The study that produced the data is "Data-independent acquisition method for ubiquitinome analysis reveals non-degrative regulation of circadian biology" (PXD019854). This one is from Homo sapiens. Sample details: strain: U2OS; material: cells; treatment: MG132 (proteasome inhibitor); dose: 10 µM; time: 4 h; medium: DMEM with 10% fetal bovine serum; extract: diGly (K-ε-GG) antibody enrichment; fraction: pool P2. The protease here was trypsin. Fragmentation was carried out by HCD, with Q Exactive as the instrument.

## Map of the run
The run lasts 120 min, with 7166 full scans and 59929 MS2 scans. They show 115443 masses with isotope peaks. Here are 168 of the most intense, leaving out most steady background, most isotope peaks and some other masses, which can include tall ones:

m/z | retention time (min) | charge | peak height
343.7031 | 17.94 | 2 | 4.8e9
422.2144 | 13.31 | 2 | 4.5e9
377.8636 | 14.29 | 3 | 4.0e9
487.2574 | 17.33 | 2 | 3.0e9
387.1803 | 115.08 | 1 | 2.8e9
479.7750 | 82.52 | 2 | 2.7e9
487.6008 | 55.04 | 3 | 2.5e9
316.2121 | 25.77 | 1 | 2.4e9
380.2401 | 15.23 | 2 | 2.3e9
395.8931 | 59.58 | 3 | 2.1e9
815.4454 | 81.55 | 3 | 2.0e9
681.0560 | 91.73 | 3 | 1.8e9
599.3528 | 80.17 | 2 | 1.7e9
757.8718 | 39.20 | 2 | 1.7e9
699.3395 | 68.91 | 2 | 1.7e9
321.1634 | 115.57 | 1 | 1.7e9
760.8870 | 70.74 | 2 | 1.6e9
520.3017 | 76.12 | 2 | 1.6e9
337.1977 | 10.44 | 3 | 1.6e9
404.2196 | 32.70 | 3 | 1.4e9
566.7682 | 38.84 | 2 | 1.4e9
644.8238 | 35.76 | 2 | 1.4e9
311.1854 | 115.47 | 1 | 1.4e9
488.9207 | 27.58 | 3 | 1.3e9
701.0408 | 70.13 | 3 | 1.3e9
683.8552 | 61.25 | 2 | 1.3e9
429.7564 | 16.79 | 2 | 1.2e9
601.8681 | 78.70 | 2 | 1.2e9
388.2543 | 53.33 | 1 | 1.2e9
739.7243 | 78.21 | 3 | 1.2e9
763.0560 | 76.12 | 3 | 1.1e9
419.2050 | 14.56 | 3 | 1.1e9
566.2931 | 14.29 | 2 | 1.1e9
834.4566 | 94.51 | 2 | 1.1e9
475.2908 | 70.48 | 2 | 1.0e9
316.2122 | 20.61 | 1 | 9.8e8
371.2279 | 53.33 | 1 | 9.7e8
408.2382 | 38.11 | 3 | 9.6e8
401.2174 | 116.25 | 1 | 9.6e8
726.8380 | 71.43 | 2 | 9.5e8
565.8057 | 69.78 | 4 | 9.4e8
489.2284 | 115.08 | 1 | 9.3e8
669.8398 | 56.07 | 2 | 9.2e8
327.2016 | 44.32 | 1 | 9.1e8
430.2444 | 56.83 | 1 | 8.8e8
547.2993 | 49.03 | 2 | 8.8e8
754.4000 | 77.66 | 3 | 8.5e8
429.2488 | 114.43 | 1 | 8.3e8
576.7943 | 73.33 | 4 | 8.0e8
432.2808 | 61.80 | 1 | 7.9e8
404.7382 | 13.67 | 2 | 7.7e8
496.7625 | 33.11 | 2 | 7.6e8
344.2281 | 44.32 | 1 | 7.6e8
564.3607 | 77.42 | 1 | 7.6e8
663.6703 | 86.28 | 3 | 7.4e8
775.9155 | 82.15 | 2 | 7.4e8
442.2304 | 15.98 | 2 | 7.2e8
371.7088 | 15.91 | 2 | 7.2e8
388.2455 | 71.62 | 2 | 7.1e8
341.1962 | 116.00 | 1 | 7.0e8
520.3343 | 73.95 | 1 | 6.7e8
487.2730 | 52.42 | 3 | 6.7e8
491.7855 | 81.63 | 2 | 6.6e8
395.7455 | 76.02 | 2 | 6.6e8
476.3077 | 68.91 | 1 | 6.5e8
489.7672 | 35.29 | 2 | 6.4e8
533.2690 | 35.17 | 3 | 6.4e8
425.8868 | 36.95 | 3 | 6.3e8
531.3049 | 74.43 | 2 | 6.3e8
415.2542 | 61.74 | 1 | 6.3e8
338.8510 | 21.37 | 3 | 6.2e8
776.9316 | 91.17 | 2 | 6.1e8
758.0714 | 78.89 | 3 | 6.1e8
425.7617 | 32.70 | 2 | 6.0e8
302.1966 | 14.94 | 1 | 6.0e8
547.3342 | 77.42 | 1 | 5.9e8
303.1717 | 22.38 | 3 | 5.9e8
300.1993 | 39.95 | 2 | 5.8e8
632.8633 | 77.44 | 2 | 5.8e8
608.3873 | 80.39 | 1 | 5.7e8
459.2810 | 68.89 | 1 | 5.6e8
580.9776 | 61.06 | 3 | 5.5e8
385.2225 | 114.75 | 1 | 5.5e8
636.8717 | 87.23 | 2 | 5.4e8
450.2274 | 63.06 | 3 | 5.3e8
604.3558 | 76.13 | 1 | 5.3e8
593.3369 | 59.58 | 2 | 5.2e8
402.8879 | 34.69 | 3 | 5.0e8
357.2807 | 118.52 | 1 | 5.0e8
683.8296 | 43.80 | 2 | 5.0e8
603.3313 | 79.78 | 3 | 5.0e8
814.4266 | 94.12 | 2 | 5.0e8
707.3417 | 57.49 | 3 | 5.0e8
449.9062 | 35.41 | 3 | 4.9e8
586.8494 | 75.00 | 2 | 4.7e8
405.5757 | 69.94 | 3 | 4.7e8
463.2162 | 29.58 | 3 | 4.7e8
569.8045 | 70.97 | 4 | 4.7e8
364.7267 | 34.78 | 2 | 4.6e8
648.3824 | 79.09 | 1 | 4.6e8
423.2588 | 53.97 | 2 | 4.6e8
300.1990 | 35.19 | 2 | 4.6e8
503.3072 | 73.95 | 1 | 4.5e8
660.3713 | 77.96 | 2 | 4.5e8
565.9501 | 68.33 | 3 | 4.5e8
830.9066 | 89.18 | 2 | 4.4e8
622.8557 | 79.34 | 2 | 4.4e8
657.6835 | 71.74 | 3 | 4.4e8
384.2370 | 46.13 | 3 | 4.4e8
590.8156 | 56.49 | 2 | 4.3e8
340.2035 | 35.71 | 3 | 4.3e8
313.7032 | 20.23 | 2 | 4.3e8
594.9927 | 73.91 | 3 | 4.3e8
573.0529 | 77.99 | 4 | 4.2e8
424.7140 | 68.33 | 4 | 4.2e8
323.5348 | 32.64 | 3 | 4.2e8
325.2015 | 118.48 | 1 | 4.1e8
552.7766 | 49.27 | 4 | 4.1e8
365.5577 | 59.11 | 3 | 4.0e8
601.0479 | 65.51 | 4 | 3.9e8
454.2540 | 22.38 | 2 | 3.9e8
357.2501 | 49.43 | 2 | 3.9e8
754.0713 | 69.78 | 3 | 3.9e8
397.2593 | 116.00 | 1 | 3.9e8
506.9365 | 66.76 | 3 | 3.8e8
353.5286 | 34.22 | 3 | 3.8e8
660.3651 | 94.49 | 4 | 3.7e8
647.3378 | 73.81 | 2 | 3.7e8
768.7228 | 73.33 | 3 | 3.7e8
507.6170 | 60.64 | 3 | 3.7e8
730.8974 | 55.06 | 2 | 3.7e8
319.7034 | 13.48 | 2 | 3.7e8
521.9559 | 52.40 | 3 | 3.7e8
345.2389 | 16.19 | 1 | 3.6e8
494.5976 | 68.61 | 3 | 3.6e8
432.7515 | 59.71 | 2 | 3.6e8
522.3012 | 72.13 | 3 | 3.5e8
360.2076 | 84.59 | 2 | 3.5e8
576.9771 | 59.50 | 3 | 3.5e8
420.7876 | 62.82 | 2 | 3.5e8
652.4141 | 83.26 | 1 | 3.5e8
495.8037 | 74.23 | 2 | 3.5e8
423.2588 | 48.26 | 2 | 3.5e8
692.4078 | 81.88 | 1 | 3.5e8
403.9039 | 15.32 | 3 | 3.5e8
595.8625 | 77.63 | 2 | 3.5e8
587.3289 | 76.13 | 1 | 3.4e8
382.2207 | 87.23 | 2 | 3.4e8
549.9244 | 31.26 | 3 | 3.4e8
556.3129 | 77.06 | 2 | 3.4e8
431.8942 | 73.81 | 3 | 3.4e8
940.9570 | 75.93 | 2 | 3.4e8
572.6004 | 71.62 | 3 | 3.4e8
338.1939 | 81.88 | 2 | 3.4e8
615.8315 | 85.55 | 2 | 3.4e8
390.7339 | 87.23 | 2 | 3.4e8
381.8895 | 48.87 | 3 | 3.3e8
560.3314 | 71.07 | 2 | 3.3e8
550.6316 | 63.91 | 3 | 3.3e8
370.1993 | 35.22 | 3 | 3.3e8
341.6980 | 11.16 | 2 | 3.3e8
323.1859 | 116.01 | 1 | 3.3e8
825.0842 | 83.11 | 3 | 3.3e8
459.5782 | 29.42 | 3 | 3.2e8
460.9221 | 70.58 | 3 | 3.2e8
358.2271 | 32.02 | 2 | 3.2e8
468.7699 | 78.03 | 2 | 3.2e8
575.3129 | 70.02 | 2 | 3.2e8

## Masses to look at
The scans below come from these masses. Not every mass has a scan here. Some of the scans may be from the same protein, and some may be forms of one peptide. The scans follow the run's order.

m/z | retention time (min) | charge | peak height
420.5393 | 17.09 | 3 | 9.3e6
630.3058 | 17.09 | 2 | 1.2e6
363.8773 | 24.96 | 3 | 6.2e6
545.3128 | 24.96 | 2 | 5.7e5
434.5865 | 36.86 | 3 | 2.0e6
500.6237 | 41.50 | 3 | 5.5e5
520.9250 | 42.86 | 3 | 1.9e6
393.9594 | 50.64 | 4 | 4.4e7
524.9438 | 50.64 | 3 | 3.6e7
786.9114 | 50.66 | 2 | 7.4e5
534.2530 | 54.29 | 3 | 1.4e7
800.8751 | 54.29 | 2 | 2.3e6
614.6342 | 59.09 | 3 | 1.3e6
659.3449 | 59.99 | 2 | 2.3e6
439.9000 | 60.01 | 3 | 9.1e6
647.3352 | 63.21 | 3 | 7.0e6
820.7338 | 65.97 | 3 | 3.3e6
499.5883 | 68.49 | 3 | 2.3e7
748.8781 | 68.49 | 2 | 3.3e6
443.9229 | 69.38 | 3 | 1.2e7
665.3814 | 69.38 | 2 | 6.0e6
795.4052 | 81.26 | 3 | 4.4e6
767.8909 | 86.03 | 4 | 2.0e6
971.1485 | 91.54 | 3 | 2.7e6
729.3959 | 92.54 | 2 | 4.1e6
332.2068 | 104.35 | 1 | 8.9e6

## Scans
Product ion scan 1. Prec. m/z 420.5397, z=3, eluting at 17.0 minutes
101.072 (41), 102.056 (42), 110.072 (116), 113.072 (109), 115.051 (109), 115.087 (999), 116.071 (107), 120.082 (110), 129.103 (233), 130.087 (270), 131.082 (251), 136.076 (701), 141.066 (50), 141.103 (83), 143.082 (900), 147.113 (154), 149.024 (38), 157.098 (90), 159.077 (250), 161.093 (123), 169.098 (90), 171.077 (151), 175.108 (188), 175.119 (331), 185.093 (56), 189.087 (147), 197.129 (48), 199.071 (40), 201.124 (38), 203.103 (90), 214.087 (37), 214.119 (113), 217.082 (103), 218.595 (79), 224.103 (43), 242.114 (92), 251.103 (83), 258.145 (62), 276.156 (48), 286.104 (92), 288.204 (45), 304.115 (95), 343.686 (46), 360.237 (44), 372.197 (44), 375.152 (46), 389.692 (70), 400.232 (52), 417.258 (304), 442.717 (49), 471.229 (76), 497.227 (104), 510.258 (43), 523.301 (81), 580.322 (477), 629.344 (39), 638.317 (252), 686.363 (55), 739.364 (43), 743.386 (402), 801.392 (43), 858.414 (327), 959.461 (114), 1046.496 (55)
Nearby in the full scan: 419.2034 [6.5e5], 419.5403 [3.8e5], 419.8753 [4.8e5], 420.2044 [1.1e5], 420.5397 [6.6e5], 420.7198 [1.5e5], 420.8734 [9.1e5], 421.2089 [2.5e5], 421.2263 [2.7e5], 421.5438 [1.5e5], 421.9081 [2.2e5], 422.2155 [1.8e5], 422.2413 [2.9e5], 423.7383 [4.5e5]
Interpreted peaks: y1 at 175.12 | y2 at 417.26 | y3 at 580.32 | y4 at 743.39 | y4^2 at 372.20 | y5 at 858.41 | y6 at 959.46 | y7 at 1046.50 | b2 at 143.08 | b3 at 214.12 | y2-17 at 400.23 | y6-18^2 at 471.23 | a2 at 115.09 | int. AS-28 at 131.08 | int. AS-18 at 141.07 | int. AS at 159.08 | int. ST-28 at 161.09 | int. ST-18 at 171.08 | int. ST at 189.09 | int. TD-18 at 199.07 | int. TD at 217.08 | int. STD-18 at 286.10 | int. STD at 304.12 | int. ASTD at 375.15 | immonium Y at 136.08
Leading candidate: AAASTDYYK(gg)R
Confidence: confident, 99%
Alternative assignments: n/a

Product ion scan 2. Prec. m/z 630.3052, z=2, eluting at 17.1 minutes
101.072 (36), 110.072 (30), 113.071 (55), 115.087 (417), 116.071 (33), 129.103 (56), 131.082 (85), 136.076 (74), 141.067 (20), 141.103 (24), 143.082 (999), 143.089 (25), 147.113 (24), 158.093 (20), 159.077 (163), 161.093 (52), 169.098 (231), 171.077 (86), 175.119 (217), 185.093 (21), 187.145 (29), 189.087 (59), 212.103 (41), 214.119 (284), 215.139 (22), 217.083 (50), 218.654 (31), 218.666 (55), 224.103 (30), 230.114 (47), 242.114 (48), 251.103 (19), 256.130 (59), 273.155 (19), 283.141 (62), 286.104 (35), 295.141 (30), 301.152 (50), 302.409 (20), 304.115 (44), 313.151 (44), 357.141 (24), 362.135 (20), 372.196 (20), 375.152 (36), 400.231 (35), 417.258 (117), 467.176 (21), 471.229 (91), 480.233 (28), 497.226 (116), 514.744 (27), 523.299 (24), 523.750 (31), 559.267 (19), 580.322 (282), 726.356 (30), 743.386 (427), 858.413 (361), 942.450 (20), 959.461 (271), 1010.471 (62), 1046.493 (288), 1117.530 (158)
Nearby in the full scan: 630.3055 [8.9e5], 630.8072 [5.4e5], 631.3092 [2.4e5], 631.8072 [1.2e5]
Same neutral mass as scan 1, in a different charge state and at about the same time. Recurring here: that scan's b3, y1, y2, y3, y4, y5, y6 and y7.
Interpreted peaks: y1 at 175.12 | y2 at 417.26 | y3 at 580.32 | y4 at 743.39 | y5 at 858.41 | y6 at 959.46 | y6^2 at 480.23 | y7 at 1046.49 | y7^2 at 523.75 | y8 at 1117.53 | y8^2 at 559.27 | b2 at 143.08 | b3 at 214.12 | b4 at 301.15 | y1-17 at 158.09 | y2-17 at 400.23 | y4-17 at 726.36 | y6-18^2 at 471.23 | y7-18^2 at 514.74 | b4-18 at 283.14 | a2 at 115.09 | a4 at 273.16 | int. AS-28 at 131.08 | int. AS-18 at 141.07 | int. AS at 159.08 | int. ST-28 at 161.09 | int. ST-18 at 171.08 | int. ST at 189.09 | int. AAS-18 at 212.10 | int. TD at 217.08 | int. AAS at 230.11 | int. STD-18 at 286.10 | int. STD at 304.12 | int. ASTD at 375.15 | int. STDY at 467.18 | immonium Y at 136.08
Leading candidate: AAASTDYYK(gg)R
Confidence: confident, 99%
Alternative assignments: n/a

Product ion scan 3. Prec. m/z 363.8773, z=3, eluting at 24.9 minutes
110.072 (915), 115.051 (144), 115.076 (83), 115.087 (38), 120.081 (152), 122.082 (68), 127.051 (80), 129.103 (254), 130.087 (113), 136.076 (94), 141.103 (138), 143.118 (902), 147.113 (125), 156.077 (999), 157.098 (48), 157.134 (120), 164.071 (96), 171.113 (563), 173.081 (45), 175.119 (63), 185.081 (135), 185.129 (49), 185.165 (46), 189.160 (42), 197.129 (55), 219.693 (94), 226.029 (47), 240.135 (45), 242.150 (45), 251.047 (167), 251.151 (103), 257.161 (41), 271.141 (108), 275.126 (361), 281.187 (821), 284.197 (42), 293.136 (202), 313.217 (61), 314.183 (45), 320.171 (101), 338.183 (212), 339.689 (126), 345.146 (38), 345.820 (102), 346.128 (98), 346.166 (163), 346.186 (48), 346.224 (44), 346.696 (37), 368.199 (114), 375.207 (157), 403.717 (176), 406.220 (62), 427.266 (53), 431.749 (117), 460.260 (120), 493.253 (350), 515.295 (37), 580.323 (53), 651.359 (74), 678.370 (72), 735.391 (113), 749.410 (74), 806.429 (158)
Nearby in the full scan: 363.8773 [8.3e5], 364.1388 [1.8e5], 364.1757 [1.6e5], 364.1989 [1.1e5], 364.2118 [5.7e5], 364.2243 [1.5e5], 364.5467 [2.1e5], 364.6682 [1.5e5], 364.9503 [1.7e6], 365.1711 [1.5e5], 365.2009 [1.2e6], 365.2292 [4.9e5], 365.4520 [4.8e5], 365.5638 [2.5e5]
Interpreted peaks: y1 at 156.08 | y2 at 293.14 | y3 at 406.22 | y4 at 493.25 | y5 at 735.39 | y5^2 at 368.20 | y6 at 806.43 | y6^2 at 403.72 | y7^2 at 460.26 | b2 at 171.11 | b3 at 284.20 | y2-18 at 275.13 | a2 at 143.12 | int. LA-28 at 157.13 | int. LA at 185.13 | int. GLA at 242.15 | int. IH at 251.15 | int. AK(gg) at 314.18 | int. SIH-18 at 320.17 | int. SIH at 338.18 | int. LAK(gg) at 427.27 | int. K(gg)SIH at 580.32 | immonium H at 110.07
Leading candidate: LGLAK(gg)SIHH
Confidence: confident, 99%
Alternative assignments: n/a

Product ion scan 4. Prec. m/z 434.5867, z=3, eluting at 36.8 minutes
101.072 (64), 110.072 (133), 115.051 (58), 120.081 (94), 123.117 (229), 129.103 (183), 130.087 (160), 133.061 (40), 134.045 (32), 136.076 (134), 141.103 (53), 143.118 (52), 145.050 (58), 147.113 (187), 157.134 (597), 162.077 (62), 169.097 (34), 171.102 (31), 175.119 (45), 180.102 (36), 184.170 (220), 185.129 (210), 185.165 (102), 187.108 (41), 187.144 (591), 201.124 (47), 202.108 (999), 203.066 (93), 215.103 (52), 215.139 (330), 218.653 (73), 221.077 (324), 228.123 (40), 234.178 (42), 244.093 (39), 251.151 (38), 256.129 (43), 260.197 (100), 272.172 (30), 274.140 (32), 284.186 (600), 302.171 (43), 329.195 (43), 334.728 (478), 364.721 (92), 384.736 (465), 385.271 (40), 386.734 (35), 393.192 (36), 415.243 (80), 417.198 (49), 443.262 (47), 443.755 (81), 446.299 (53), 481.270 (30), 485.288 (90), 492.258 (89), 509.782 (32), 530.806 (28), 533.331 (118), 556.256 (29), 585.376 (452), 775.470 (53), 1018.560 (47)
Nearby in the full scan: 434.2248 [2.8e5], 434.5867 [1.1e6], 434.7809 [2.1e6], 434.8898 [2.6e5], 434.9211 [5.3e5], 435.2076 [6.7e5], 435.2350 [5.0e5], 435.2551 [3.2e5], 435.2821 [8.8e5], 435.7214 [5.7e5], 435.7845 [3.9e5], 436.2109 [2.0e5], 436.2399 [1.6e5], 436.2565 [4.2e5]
Interpreted peaks: y1 at 147.11 | y2 at 260.20 | y4 at 446.30 | y5 at 533.33 | y6 at 775.47 | y8 at 1018.56 | y8^2 at 509.78 | b2 at 185.13 | y1-18 at 129.10 | y1-17 at 130.09 | y4-17^2 at 215.14 | y7-18^2 at 443.26 | y7-17^2 at 443.76 | a2 at 157.13 | int. SSV-18 at 256.13 | int. SSV at 274.14 | immonium Q at 101.07
Leading candidate: ALVDQK(gg)SSVIK
Confidence: confident, 99%
Alternative assignments: n/a

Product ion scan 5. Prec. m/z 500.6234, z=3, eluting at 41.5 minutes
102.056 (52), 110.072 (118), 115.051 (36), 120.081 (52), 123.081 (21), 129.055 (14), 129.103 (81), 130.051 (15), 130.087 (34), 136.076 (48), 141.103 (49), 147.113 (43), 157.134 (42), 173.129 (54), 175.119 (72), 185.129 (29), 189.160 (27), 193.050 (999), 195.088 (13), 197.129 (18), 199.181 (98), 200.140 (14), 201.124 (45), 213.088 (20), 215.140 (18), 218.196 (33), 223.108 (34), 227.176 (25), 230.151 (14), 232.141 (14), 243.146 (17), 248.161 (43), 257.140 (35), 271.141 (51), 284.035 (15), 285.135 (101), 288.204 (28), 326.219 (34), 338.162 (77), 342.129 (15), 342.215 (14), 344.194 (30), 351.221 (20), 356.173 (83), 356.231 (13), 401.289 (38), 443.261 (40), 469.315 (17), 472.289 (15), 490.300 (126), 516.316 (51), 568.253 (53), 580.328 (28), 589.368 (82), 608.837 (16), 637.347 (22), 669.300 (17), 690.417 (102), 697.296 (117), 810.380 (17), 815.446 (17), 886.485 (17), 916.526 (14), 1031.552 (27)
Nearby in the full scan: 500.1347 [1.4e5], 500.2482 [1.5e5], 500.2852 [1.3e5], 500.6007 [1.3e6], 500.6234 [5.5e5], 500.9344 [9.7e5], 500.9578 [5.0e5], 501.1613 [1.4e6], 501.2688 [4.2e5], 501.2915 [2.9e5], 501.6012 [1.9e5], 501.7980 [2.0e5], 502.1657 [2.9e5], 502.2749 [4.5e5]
Interpreted peaks: no ion series assigned
Leading candidate: unidentified

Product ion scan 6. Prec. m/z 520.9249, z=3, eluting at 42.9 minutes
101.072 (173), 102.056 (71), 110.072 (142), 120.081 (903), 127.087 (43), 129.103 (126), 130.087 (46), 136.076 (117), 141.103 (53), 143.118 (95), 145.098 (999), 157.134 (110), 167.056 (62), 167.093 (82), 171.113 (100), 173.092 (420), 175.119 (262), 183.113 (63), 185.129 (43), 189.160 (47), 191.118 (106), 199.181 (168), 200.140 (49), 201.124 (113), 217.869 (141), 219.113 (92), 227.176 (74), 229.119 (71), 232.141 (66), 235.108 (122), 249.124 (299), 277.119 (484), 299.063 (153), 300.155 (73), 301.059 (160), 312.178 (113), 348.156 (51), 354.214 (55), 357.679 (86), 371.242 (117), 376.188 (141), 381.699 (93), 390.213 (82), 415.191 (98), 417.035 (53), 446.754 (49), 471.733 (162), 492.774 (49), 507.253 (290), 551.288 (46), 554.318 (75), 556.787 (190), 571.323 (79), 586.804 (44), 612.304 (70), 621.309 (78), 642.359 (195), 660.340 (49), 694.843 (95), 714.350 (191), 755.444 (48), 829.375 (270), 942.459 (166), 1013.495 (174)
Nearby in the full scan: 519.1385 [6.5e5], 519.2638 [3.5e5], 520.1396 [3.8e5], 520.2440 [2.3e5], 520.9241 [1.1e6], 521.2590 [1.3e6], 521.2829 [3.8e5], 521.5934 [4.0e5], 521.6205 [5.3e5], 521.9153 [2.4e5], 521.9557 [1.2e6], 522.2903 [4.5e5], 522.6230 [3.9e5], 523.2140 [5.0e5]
Interpreted peaks: y1 at 175.12 | y2 at 312.18 | y3 at 554.32 | y4 at 714.35 | y4^2 at 357.68 | y5 at 829.38 | y5^2 at 415.19 | y6 at 942.46 | y6^2 at 471.73 | y7 at 1013.50 | y7^2 at 507.25 | y8^2 at 556.79 | y9^2 at 621.31 | y10^2 at 694.84 | b2 at 173.09 | y9-18^2 at 612.30 | a2 at 145.10 | int. VA-28 at 143.12 | int. AL-28 at 157.13 | int. VA at 171.11 | int. AL at 185.13 | int. AF-28 at 191.12 | int. EV-28 at 201.12 | int. AF at 219.11 | int. EV at 229.12 | int. FE-28 at 249.12 | int. FE at 277.12 | int. EVA at 300.16 | int. AFE at 348.16 | int. FEV at 376.19 | immonium E at 102.06 | immonium H at 110.07 | immonium F at 120.08
Leading candidate: TAFEVALDC(cam)K(gg)HR
Confidence: confident, 99%
Alternative assignments: n/a

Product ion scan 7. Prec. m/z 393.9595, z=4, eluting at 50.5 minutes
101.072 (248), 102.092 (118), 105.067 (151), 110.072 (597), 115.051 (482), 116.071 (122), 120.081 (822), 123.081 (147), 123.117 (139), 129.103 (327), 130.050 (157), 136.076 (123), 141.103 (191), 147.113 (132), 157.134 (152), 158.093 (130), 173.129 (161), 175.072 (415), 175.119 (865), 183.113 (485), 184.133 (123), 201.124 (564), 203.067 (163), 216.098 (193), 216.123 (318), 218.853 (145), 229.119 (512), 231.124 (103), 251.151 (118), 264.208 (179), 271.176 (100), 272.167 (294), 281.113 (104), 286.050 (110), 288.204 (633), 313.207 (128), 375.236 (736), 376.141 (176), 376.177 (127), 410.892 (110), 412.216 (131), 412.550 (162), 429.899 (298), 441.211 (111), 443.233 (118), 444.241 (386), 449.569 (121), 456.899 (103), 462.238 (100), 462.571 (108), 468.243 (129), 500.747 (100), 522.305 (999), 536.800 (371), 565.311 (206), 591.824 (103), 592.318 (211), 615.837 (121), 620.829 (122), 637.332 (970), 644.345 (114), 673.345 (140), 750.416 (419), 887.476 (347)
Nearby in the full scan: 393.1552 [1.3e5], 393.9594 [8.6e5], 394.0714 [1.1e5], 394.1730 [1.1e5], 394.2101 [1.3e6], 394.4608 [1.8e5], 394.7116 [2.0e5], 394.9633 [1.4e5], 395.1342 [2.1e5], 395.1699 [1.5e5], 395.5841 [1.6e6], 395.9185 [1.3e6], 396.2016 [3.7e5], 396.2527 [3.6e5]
Interpreted peaks: y1 at 175.12 | y2 at 288.20 | y3 at 375.24 | y4 at 522.31 | y5 at 637.33 | y6 at 750.42 | y7 at 887.48 | y7^2 at 444.24 | y8^2 at 565.31 | b2 at 229.12 | y1-17 at 158.09 | y2-17 at 271.18 | y9-17^2 at 620.83 | a2 at 201.12 | int. DS-28 at 175.07 | int. DS at 203.07 | int. SQ at 216.10 | int. HI at 251.15 | immonium Q at 101.07 | immonium H at 110.07 | immonium F at 120.08
Leading candidate: LDSQK(gg)HIDFSLR
Confidence: confident, 99%
Alternative assignments: n/a

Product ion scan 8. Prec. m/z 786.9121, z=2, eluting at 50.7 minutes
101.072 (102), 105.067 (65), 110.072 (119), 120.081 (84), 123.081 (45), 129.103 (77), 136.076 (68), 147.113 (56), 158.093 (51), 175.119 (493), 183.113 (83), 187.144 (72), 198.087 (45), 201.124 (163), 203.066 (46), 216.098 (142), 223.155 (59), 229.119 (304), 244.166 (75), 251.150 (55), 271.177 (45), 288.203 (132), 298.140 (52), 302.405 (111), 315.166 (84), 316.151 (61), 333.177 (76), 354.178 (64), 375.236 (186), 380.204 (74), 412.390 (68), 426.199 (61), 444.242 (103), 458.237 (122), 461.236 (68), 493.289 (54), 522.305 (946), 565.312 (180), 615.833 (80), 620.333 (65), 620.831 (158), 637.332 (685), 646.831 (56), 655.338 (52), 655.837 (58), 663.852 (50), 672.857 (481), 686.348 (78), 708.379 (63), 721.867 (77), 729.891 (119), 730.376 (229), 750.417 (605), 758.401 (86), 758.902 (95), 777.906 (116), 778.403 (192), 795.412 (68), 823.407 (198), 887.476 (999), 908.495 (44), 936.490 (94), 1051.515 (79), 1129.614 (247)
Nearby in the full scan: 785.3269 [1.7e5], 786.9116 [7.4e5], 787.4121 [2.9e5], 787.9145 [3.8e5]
Same neutral mass as scan 7, in a different charge state and at about the same time. The peaks in common include scan 7's y2, y3, y4, y5, y6, y7, y7^2 and y8^2.
Interpreted peaks: y1 at 175.12 | y2 at 288.20 | y3 at 375.24 | y4 at 522.31 | y5 at 637.33 | y6 at 750.42 | y7 at 887.48 | y7^2 at 444.24 | y8 at 1129.61 | y8^2 at 565.31 | y10^2 at 672.86 | y11^2 at 730.38 | b2 at 229.12 | b3 at 316.15 | b5 at 686.35 | b6 at 823.41 | b7 at 936.49 | b8 at 1051.52 | y1-17 at 158.09 | y2-17 at 271.18 | y9-18^2 at 620.33 | y9-17^2 at 620.83 | y10-18^2 at 663.85 | b3-18 at 298.14 | b4-18 at 426.20 | a2 at 201.12 | a6 at 795.41 | a7 at 908.50 | p-18^2 at 777.91 | p-17^2 at 778.40 | int. SQ-18 at 198.09 | int. DS at 203.07 | int. SQ at 216.10 | int. HI-28 at 223.16 | int. HI at 251.15 | int. K(gg)H at 380.20 | int. SQK(gg) at 458.24 | int. K(gg)HI at 493.29 | immonium Q at 101.07 | immonium H at 110.07 | immonium F at 120.08
Leading candidate: LDSQK(gg)HIDFSLR
Confidence: confident, 99%
Alternative assignments: n/a

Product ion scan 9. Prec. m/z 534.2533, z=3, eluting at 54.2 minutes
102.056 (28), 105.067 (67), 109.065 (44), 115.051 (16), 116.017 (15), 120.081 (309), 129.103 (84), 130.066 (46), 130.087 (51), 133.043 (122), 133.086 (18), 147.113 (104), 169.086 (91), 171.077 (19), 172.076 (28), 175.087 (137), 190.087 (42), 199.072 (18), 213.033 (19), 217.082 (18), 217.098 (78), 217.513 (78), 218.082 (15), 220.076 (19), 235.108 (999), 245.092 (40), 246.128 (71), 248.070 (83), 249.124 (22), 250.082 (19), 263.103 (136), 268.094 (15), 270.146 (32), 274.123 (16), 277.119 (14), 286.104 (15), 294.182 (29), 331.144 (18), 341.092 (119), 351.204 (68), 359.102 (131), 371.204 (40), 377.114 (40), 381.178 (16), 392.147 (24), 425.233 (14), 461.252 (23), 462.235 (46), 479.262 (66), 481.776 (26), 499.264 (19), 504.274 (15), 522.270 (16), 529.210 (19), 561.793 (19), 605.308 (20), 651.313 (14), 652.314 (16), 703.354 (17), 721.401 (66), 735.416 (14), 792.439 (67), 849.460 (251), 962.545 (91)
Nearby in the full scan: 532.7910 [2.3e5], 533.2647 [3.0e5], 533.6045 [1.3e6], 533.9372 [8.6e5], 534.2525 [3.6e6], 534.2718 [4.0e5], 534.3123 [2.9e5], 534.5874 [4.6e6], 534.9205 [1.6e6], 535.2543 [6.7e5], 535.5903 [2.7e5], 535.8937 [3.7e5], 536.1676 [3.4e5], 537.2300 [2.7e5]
Interpreted peaks: y1 at 147.11 | y2 at 294.18 | y3 at 351.20 | y4 at 479.26 | y5 at 721.40 | y6 at 792.44 | y7 at 849.46 | y7^2 at 425.23 | y8 at 962.55 | y8^2 at 481.78 | y9^2 at 561.79 | y10^2 at 605.31 | b2 at 263.10 | b3 at 392.15 | y1-18 at 129.10 | y1-17 at 130.09 | y4-18 at 461.25 | y4-17 at 462.24 | b2-18 at 245.09 | a2 at 235.11 | int. ES-18 at 199.07 | int. ES at 217.08 | int. SC(cam)-28 at 220.08 | int. C(cam)L-28 at 246.13 | int. SC(cam) at 248.07 | int. FE-28 at 249.12 | int. C(cam)L at 274.12 | int. FE at 277.12 | int. C(cam)LG at 331.14 | int. ESC(cam)-18 at 359.10 | int. K(gg)Q at 371.20 | int. ESC(cam) at 377.11 | int. GAK(gg)Q at 499.26 | immonium E at 102.06 | immonium F at 120.08 | immonium C(cam) at 133.04
Leading candidate: DFESC(cam)LGAK(gg)QGFK
Confidence: confident, 99%
Alternative assignments: n/a

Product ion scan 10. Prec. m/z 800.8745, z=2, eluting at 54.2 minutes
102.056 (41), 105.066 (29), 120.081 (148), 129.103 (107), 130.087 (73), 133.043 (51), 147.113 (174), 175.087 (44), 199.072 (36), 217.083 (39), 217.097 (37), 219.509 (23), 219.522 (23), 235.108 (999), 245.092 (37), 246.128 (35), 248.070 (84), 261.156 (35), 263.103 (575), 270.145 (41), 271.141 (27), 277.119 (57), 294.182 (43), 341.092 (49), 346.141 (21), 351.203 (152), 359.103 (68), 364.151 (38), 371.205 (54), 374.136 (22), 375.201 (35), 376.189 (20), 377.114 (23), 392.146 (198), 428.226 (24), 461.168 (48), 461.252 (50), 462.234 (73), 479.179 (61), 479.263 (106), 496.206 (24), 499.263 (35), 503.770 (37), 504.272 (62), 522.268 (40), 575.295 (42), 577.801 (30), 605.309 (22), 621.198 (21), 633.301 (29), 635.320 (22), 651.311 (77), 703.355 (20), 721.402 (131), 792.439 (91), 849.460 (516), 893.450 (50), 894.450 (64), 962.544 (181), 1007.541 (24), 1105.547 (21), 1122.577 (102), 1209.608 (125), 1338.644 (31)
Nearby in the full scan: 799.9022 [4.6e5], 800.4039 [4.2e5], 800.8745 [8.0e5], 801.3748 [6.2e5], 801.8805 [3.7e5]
The same neutral mass as scan 9, in a different charge state and at about the same time. Shared peaks include that scan's y2, y3, y4, y5, y6, y7, y8 and y10^2.
Interpreted peaks: y1 at 147.11 | y2 at 294.18 | y3 at 351.20 | y4 at 479.26 | y5 at 721.40 | y6 at 792.44 | y7 at 849.46 | y8 at 962.54 | y9 at 1122.58 | y10 at 1209.61 | y10^2 at 605.31 | y11 at 1338.64 | b2 at 263.10 | b3 at 392.15 | b4 at 479.18 | y1-18 at 129.10 | y1-17 at 130.09 | y4-18 at 461.25 | y4-17 at 462.23 | y9-17 at 1105.55 | b2-18 at 245.09 | b3-18 at 374.14 | b4-18 at 461.17 | b5-18 at 621.20 | a2 at 235.11 | a3 at 364.15 | int. ES-18 at 199.07 | int. ES at 217.08 | int. SC(cam) at 248.07 | int. FE at 277.12 | int. ESC(cam)-18 at 359.10 | int. K(gg)Q at 371.21 | int. ESC(cam) at 377.11 | int. K(gg)QG at 428.23 | int. GAK(gg)Q at 499.26 | int. K(gg)QGF at 575.30 | immonium E at 102.06 | immonium F at 120.08 | immonium C(cam) at 133.04
Leading candidate: DFESC(cam)LGAK(gg)QGFK
Confidence: confident, 99%
Alternative assignments: n/a

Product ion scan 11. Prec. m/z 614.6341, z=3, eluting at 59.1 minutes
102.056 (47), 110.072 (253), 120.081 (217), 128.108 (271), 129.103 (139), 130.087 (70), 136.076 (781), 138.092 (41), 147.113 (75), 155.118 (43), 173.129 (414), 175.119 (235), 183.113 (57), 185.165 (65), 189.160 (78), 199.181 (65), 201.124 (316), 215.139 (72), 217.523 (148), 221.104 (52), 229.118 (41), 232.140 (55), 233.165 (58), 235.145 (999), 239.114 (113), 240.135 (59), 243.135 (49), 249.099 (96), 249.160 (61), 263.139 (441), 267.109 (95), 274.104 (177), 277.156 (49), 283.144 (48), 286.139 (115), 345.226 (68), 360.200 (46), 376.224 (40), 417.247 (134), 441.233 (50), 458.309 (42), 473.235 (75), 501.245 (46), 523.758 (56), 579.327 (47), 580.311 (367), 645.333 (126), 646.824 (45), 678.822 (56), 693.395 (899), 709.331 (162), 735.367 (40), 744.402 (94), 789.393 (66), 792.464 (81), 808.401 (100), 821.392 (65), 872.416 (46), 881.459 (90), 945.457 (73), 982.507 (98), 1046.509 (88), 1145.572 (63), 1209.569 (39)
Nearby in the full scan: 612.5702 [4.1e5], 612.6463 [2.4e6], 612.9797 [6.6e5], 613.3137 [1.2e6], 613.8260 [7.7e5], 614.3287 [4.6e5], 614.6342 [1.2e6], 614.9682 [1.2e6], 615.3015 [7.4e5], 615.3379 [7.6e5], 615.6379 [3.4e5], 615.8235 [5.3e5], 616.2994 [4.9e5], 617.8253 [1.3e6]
Interpreted peaks: y1 at 175.12 | y3 at 360.20 | y6 at 709.33 | y7 at 808.40 | y8 at 945.46 | y8^2 at 473.24 | y9 at 1046.51 | y9^2 at 523.76 | y10 at 1209.57 | y11^2 at 678.82 | y12^2 at 735.37 | y14^2 at 821.39 | b2 at 201.12 | y6-64 at 645.33 | y7-64 at 744.40 | y8-64 at 881.46 | y8-64^2 at 441.23 | y9-64 at 982.51 | y10-64 at 1145.57 | y11-64^2 at 646.82 | y14-64^2 at 789.39 | b2-18 at 183.11 | b3-18 at 240.14 | a2 at 173.13 | int. TGD at 274.10 | int. GDL at 286.14 | int. YTHV at 501.25 | immonium H at 110.07 | immonium F at 120.08 | immonium Y at 136.08
Leading candidate: VTGDLFYTHVTTM(ox)GQR
Confidence: confident, 99%
Alternative assignments: n/a

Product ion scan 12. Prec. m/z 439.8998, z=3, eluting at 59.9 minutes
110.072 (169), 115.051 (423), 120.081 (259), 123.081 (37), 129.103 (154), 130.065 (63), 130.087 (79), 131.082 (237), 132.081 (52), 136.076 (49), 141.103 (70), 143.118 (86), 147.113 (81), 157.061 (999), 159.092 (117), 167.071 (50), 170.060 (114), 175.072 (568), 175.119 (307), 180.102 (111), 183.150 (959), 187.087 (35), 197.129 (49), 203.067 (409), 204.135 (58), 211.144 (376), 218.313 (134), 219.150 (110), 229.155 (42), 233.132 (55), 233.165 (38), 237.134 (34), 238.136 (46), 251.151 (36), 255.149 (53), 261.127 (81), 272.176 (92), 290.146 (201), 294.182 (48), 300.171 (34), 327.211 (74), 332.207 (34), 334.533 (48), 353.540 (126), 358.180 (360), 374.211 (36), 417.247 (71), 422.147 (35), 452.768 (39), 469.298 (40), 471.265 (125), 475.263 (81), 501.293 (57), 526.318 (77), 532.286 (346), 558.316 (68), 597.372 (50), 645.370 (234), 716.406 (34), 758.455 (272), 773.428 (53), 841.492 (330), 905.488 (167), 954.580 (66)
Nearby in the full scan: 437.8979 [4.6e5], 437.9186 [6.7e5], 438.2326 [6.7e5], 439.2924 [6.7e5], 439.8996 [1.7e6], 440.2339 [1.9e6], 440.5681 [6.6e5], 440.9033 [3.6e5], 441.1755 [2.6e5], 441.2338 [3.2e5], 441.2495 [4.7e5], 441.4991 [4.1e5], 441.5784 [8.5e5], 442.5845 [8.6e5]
Interpreted peaks: y1 at 175.12 | y2 at 290.15 | y3 at 532.29 | y4 at 645.37 | y5 at 758.46 | y6 at 905.49 | y8^2 at 558.32 | b2 at 203.07 | y6-64 at 841.49 | y7-64 at 954.58 | y8-64^2 at 526.32 | a2 at 175.07 | int. PIM(ox) at 358.18 | int. IM(ox)L at 374.21 | int. PIM(ox)L at 471.27
Leading candidate: SDPIM(ox)LLK(gg)DR
Confidence: confident, 99%
Alternative assignments: n/a

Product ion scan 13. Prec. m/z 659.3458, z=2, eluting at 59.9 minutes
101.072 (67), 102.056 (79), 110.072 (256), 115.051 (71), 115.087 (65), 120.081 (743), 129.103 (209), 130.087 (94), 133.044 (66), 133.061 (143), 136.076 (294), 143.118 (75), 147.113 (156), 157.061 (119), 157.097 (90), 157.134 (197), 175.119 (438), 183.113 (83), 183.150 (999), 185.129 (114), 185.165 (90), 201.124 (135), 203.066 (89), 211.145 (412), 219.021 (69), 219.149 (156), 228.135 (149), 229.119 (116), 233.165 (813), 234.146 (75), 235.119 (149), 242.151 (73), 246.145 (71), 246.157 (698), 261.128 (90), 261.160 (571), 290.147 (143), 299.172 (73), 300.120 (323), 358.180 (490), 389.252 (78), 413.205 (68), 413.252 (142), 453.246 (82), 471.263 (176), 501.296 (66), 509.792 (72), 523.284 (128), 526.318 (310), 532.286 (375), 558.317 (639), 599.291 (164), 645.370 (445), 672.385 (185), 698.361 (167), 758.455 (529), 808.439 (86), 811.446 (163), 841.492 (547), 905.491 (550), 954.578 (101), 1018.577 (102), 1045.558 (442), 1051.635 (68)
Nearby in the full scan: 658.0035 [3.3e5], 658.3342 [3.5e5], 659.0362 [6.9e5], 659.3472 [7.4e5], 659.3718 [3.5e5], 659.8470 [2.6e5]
Same neutral mass as scan 12, at another charge and at about the same time. Recurring here: that scan's b2, y1, y2, y3, y4, y5, y6 and y8^2.
Interpreted peaks: y1 at 175.12 | y2 at 290.15 | y3 at 532.29 | y4 at 645.37 | y5 at 758.46 | y6 at 905.49 | y6^2 at 453.25 | y7 at 1018.58 | y7^2 at 509.79 | y8^2 at 558.32 | b2 at 203.07 | b3 at 300.12 | b4 at 413.21 | y6-64 at 841.49 | y7-64 at 954.58 | y8-64 at 1051.64 | y8-64^2 at 526.32 | int. PIM(ox) at 358.18 | int. PIM(ox)L at 471.26
Leading candidate: SDPIM(ox)LLK(gg)DR
Confidence: confident, 99%
Alternative assignments: n/a

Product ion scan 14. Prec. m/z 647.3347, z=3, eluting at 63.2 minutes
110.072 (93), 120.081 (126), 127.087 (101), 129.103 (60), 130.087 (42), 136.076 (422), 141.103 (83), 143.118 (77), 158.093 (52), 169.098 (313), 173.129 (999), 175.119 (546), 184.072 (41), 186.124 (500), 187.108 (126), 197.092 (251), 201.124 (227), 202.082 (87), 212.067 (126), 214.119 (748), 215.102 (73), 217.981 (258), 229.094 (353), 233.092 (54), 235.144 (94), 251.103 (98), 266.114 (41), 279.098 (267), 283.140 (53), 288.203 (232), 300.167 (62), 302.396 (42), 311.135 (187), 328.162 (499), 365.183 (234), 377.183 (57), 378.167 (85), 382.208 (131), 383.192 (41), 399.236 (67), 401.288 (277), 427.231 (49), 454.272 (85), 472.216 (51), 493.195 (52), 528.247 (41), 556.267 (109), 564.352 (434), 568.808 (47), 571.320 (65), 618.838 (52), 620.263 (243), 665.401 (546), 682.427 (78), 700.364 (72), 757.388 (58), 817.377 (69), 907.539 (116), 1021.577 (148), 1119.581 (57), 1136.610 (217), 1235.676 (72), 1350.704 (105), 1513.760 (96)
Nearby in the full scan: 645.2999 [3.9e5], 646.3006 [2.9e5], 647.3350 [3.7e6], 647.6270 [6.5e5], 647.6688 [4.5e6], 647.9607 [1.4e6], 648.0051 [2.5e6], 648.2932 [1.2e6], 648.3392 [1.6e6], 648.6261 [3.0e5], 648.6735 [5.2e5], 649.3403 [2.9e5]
Interpreted peaks: y1 at 175.12 | y2 at 288.20 | y3 at 401.29 | y4 at 564.35 | y5 at 665.40 | y6 at 907.54 | y6^2 at 454.27 | y7 at 1021.58 | y8 at 1136.61 | y8^2 at 568.81 | y9 at 1235.68 | y10 at 1350.70 | y11 at 1513.76 | y11^2 at 757.39 | b2 at 214.12 | b3 at 328.16 | b4 at 427.23 | y1-17 at 158.09 | y8-17 at 1119.58 | b2-17 at 197.09 | b3-17 at 311.14 | a2 at 186.12 | a3 at 300.17 | a4 at 399.24 | int. DV-28 at 187.11 | int. DV at 215.10 | int. NN at 229.09 | int. YD-28 at 251.10 | int. YD at 279.10 | int. NVY at 377.18 | int. VYD at 378.17 | int. DNK(gg) at 472.22 | int. YDVD at 493.20 | immonium Y at 136.08
Leading candidate: VNNVYDVDNK(gg)TYLIR
Confidence: confident, 99%
Alternative assignments: n/a

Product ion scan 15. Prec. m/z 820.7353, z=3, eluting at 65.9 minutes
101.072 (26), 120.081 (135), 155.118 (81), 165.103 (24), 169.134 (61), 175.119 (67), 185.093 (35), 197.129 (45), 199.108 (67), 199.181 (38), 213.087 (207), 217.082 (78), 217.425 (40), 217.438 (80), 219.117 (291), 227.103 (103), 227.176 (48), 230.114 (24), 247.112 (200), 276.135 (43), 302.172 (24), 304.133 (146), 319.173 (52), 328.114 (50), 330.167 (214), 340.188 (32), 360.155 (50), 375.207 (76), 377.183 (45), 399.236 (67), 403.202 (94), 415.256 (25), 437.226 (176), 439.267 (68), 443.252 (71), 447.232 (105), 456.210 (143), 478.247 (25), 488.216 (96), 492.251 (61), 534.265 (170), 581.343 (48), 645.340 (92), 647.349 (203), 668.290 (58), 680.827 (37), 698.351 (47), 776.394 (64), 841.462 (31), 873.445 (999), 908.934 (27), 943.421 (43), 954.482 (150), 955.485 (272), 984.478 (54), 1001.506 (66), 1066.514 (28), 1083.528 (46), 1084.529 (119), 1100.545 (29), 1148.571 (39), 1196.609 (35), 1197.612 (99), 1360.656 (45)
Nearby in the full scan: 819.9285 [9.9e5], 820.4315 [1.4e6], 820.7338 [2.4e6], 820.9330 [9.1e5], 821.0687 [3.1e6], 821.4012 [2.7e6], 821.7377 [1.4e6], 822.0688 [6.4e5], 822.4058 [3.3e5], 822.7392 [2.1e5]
Interpreted peaks: y1 at 175.12 | y3 at 319.17 | y5 at 447.23 | y6 at 534.27 | y7 at 647.35 | y8 at 776.39 | y9 at 873.45 | y9^2 at 437.23 | y10 at 1001.51 | y11 at 1148.57 | y13 at 1360.66 | y13^2 at 680.83 | b2 at 247.11 | b3 at 304.13 | b4 at 403.20 | b5 at 645.34 | b7 at 841.46 | b10 at 1100.55 | y10-17 at 984.48 | y10-18^2 at 492.25 | b5-64 at 581.34 | a2 at 219.12 | a4 at 375.21 | int. PV-28 at 169.13 | int. DP-28 at 185.09 | int. PV at 197.13 | int. PE-28 at 199.11 | int. DP at 213.09 | int. PE at 227.10 | int. FQ at 276.14 | int. DPD at 328.11 | int. ELS at 330.17 | int. PEL at 340.19 | int. PDF at 360.16 | int. GVK(gg) at 399.24 | int. VK(gg)P at 439.27 | int. PVGSD at 456.21 | int. PDFQ at 488.22 | immonium Q at 101.07 | immonium F at 120.08
Leading candidate: M(ox)VGVK(gg)PVGSDPDFQPELSGAGSR
Confidence: confident, 99%
Alternative assignments: n/a

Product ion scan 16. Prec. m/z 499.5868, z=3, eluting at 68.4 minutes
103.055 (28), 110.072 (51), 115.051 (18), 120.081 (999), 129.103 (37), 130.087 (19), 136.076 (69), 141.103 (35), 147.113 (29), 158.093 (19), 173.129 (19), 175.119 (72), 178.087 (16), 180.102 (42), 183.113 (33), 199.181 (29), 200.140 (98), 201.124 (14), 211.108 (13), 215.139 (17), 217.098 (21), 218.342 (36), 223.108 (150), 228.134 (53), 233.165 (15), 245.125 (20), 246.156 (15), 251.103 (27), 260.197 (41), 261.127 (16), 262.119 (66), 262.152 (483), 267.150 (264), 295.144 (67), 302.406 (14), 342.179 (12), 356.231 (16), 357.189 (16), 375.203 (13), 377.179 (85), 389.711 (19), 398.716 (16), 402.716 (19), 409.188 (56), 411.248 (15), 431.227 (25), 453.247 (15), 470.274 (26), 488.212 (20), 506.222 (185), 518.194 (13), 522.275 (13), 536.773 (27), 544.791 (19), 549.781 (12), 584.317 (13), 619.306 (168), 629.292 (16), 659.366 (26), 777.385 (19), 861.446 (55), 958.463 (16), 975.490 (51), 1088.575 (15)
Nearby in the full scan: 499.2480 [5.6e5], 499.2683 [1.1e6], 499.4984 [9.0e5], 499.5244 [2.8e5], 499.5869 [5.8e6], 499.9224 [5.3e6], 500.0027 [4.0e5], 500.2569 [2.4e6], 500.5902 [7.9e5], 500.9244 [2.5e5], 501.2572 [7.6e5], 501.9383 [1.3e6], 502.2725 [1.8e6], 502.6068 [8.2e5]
Interpreted peaks: y1 at 175.12 | y2 at 262.15 | y3 at 377.18 | y4 at 506.22 | y5 at 619.31 | y6 at 861.45 | y6^2 at 431.23 | y7 at 975.49 | y8 at 1088.58 | y8^2 at 544.79 | b2 at 295.14 | b3 at 409.19 | b4 at 522.28 | y1-17 at 158.09 | y2-17 at 245.13 | y4-18 at 488.21 | y7-17 at 958.46 | a2 at 267.15 | int. NL-28 at 200.14 | int. NL at 228.13 | int. FN at 262.12 | int. NLN at 342.18 | int. K(gg)L at 356.23 | int. NK(gg) at 357.19 | int. FNL at 375.20 | int. LNK(gg) at 470.27 | int. NLNK(gg) at 584.32 | immonium F at 120.08
Leading candidate: FFNLNK(gg)LEDSR
Confidence: confident, 99%
Alternative assignments: n/a

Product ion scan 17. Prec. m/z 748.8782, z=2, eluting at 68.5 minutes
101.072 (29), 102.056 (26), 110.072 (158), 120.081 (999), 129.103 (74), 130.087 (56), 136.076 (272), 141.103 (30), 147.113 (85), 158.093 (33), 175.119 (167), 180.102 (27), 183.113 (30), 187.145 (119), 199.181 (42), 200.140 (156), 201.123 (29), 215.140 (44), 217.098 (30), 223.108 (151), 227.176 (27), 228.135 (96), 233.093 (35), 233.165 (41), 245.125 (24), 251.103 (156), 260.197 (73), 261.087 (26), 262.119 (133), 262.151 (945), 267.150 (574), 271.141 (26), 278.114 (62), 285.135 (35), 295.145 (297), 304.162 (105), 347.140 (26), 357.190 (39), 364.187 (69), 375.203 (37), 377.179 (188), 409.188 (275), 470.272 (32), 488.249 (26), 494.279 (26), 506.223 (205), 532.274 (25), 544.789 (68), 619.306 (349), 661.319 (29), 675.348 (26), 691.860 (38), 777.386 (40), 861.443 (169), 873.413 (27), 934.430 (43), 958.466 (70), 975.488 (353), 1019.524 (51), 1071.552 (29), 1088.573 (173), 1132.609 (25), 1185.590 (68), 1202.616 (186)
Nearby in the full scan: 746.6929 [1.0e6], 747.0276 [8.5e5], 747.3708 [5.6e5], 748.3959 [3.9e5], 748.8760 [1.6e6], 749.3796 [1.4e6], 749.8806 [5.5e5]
The same neutral mass as scan 16, in a different charge state and at about the same time. Shared peaks include scan 16's y2, y3, y4, y5, y6, y7, y8 and y8^2.
Interpreted peaks: y1 at 175.12 | y2 at 262.15 | y3 at 377.18 | y4 at 506.22 | y5 at 619.31 | y6 at 861.44 | y7 at 975.49 | y7^2 at 488.25 | y8 at 1088.57 | y8^2 at 544.79 | y9 at 1202.62 | y10^2 at 675.35 | b2 at 295.15 | b3 at 409.19 | y1-17 at 158.09 | y2-17 at 245.13 | y7-17 at 958.47 | y8-17 at 1071.55 | y9-17 at 1185.59 | a2 at 267.15 | int. NL-28 at 200.14 | int. NL at 228.14 | int. FN at 262.12 | int. NK(gg) at 357.19 | int. FNL at 375.20 | int. LNK(gg) at 470.27 | immonium E at 102.06 | immonium F at 120.08
Leading candidate: FFNLNK(gg)LEDSR
Confidence: confident, 99%
Alternative assignments: n/a

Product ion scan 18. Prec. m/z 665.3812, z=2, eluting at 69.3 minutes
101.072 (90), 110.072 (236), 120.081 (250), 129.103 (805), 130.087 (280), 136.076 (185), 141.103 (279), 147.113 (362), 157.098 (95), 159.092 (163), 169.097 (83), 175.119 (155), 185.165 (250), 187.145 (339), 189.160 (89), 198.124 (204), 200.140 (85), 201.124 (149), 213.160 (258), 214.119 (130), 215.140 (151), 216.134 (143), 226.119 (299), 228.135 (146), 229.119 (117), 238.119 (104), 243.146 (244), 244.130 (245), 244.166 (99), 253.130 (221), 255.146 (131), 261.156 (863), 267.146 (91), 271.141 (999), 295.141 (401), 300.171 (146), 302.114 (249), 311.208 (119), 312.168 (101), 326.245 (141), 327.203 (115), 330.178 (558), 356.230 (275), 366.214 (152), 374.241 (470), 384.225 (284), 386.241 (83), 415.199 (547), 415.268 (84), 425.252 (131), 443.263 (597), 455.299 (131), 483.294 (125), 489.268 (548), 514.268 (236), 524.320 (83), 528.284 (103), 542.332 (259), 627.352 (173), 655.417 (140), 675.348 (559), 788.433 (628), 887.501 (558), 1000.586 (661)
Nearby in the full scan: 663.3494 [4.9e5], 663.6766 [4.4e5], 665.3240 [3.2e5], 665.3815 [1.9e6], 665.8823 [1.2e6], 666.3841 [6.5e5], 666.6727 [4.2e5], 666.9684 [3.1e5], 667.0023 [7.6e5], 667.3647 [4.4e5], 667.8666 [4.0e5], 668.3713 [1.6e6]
Interpreted peaks: y1 at 147.11 | y2 at 261.16 | y3 at 374.24 | y4 at 489.27 | y5 at 675.35 | y6 at 788.43 | y7 at 887.50 | y8 at 1000.59 | b2 at 330.18 | b3 at 443.26 | b4 at 542.33 | b5 at 655.42 | y1-18 at 129.10 | y1-17 at 130.09 | y2-18 at 243.15 | y2-17 at 244.13 | y3-18 at 356.23 | b2-18 at 312.17 | b3-18 at 425.25 | b4-18 at 524.32 | a3 at 415.27 | int. LV-28 at 185.17 | int. IN-28 at 200.14 | int. DI-28 at 201.12 | int. LV at 213.16 | int. IN at 228.14 | int. DI at 229.12 | int. LW at 300.17 | int. WD at 302.11 | int. LVL at 326.25 | int. LWD at 415.20 | int. K(gg)LV at 455.30 | int. VLWD at 514.27 | int. LWDI at 528.28 | immonium W at 159.09
Leading candidate: SK(gg)LVLWDINK
Confidence: confident, 99%
Alternative assignments: n/a

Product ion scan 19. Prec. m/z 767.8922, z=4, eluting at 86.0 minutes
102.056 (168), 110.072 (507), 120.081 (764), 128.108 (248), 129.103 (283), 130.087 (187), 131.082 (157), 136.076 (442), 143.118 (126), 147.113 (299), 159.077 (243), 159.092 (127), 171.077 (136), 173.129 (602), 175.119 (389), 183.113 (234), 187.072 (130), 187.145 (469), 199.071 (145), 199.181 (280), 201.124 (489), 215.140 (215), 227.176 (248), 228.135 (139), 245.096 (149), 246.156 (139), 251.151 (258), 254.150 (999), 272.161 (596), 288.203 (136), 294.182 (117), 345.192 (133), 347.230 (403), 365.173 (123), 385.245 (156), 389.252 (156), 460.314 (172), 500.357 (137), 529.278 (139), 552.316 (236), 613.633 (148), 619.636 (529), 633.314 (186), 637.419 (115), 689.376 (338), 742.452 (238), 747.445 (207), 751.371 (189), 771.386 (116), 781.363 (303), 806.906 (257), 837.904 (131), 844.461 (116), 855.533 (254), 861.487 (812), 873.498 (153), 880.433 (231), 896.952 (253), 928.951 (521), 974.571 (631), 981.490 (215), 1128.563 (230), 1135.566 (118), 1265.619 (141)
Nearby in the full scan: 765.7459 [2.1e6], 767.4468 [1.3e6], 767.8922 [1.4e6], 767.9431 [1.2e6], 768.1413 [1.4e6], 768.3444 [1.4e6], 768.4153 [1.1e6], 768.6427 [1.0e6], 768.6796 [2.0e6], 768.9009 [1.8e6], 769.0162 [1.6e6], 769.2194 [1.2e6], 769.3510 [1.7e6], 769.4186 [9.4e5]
Interpreted peaks: no ion series assigned
Leading candidate: not identified

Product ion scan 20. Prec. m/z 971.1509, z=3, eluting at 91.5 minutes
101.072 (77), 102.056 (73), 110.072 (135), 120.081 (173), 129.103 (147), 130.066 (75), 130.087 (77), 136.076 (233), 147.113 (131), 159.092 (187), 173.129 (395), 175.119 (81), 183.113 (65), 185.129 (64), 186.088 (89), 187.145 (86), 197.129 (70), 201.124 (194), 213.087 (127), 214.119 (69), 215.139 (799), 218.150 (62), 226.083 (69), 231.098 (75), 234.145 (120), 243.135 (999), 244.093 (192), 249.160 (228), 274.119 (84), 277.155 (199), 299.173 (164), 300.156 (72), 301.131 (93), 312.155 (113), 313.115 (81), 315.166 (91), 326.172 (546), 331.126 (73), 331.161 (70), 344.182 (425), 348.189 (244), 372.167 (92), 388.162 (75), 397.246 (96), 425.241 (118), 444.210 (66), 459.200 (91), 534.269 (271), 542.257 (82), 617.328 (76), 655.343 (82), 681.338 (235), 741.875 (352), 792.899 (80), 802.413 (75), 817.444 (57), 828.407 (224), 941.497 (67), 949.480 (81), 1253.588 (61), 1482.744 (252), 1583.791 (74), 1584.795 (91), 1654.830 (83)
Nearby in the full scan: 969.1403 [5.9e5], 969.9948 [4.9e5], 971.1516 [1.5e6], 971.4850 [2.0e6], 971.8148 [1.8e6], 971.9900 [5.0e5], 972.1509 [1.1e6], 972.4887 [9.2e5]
Interpreted peaks: y1 at 147.11 | y2 at 234.15 | y3 at 348.19 | y4 at 534.27 | y5 at 681.34 | y6 at 828.41 | y7 at 941.50 | y11 at 1482.74 | y11^2 at 741.88 | y12 at 1583.79 | y13 at 1654.83 | b2 at 243.14 | b3 at 344.18 | y1-18 at 129.10 | y1-17 at 130.09 | y3-17 at 331.16 | b3-18 at 326.17 | b4-18 at 425.24 | a2 at 215.14 | int. TV-28 at 173.13 | int. TV-18 at 183.11 | int. AL at 185.13 | int. NA at 186.09 | int. TV at 201.12 | int. ET-18 at 213.09 | int. VN at 214.12 | int. NE-18 at 226.08 | int. ET at 231.10 | int. NE at 244.09 | int. SW at 274.12 | int. NAL at 299.17 | int. WN at 301.13 | int. NES-18 at 313.12 | int. TVN at 315.17 | int. NES at 331.13 | int. WNA at 372.17 | int. SWN at 388.16 | int. ETVN at 444.21 | int. SWNA at 459.20 | int. PSDK(gg) at 542.26 | int. PSDK(gg)L at 655.34 | int. PSDK(gg)LF at 802.41 | immonium E at 102.06 | immonium F at 120.08 | immonium W at 159.09 | y12 M+1 at 1584.80
Leading candidate: IETVNESWNALATPSDK(gg)LFFWNSK
Confidence: confident, 99%
Alternative assignments: n/a

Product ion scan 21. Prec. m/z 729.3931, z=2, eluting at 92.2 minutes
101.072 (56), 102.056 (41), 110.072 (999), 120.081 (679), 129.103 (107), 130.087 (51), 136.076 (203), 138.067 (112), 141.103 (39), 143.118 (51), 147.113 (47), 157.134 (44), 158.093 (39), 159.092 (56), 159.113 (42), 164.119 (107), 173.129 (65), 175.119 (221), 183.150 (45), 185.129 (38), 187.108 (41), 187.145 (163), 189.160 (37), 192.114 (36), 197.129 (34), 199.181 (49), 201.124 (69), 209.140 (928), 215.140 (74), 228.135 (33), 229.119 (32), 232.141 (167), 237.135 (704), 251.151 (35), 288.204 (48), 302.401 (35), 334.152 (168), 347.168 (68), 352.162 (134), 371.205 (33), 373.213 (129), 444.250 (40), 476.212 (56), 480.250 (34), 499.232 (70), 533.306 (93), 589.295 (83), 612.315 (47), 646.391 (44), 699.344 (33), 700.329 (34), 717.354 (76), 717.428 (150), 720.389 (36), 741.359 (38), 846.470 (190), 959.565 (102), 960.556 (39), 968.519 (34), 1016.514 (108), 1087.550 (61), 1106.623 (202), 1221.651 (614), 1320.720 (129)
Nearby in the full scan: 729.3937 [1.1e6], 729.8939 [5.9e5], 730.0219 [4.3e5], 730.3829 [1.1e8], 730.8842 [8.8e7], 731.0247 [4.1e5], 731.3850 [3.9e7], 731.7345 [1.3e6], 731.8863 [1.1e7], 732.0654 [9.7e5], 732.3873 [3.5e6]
Interpreted peaks: y1 at 175.12 | y2 at 288.20 | y5 at 533.31 | y6 at 646.39 | y7 at 717.43 | y8 at 846.47 | y10 at 1106.62 | y11 at 1221.65 | y12 at 1320.72 | b2 at 237.14 | b3 at 352.16 | b4 at 499.23 | b5 at 612.32 | b6 at 741.36 | y1-17 at 158.09 | b3-18 at 334.15 | a2 at 209.14 | p-18^2 at 720.39 | int. AI-28 at 157.13 | int. IS-28 at 173.13 | int. AI at 185.13 | int. IS at 201.12 | immonium E at 102.06 | immonium H at 110.07 | immonium F at 120.08
Leading candidate: HVDFLEAISSALR
Confidence: confident, 99%
Alternative assignments: n/a

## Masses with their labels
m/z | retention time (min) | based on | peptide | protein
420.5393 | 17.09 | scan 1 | AAASTDYYK(gg)R | PDHA1
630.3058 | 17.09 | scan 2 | AAASTDYYK(gg)R | PDHA1
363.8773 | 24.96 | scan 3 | LGLAK(gg)SIHH | RPS9
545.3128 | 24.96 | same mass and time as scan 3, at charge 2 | LGLAK(gg)SIHH | RPS9
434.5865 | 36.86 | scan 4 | ALVDQK(gg)SSVIK | MADD
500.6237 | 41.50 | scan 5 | unknown | -
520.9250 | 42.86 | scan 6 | TAFEVALDC(cam)K(gg)HR | ANKS6
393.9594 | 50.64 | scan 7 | LDSQK(gg)HIDFSLR | RPS9
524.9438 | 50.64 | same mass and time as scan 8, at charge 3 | LDSQK(gg)HIDFSLR | RPS9
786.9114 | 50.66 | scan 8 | LDSQK(gg)HIDFSLR | RPS9
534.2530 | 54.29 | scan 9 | DFESC(cam)LGAK(gg)QGFK | ACO1
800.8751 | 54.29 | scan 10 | DFESC(cam)LGAK(gg)QGFK | ACO1
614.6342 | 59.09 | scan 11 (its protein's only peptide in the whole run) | VTGDLFYTHVTTM(ox)GQR | SLC43A1 (rests on one peptide)
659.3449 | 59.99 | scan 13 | SDPIM(ox)LLK(gg)DR | PDHA1
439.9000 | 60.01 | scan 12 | SDPIM(ox)LLK(gg)DR | PDHA1
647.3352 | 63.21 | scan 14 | VNNVYDVDNK(gg)TYLIR | NEMF
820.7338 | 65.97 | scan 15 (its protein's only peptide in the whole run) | M(ox)VGVK(gg)PVGSDPDFQPELSGAGSR | TXNL1 (rests on one peptide)
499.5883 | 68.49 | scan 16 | FFNLNK(gg)LEDSR | ACO1
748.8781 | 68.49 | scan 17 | FFNLNK(gg)LEDSR | ACO1
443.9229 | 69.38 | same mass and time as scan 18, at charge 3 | SK(gg)LVLWDINK | HSD17B11
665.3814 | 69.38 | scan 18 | SK(gg)LVLWDINK | HSD17B11
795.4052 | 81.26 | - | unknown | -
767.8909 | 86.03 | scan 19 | unknown | -
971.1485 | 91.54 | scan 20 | IETVNESWNALATPSDK(gg)LFFWNSK | ACO1
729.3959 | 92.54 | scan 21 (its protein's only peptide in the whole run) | HVDFLEAISSALR | HEATR3 (rests on one peptide)
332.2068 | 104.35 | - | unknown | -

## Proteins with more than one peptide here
- Scans 1, 2, 12 and 13: 2 peptides of Pyruvate dehydrogenase E1 component subunit alpha, somatic form, mitochondrial (PDHA1, P08559). These scans cover residues 236-245 and 314-323 of its 390 residues.
- Scans 3, 7 and 8: 2 peptides of Small ribosomal subunit protein uS4 (RPS9, P46781). These scans cover residues 117-125 and 151-162 of its 194 residues.
- Scans 9, 10, 16, 17 and 20: 3 peptides of Cytoplasmic aconitate hydratase (ACO1, P21399). These scans cover residues 21-31, 388-400 and 616-639 of its 889 residues.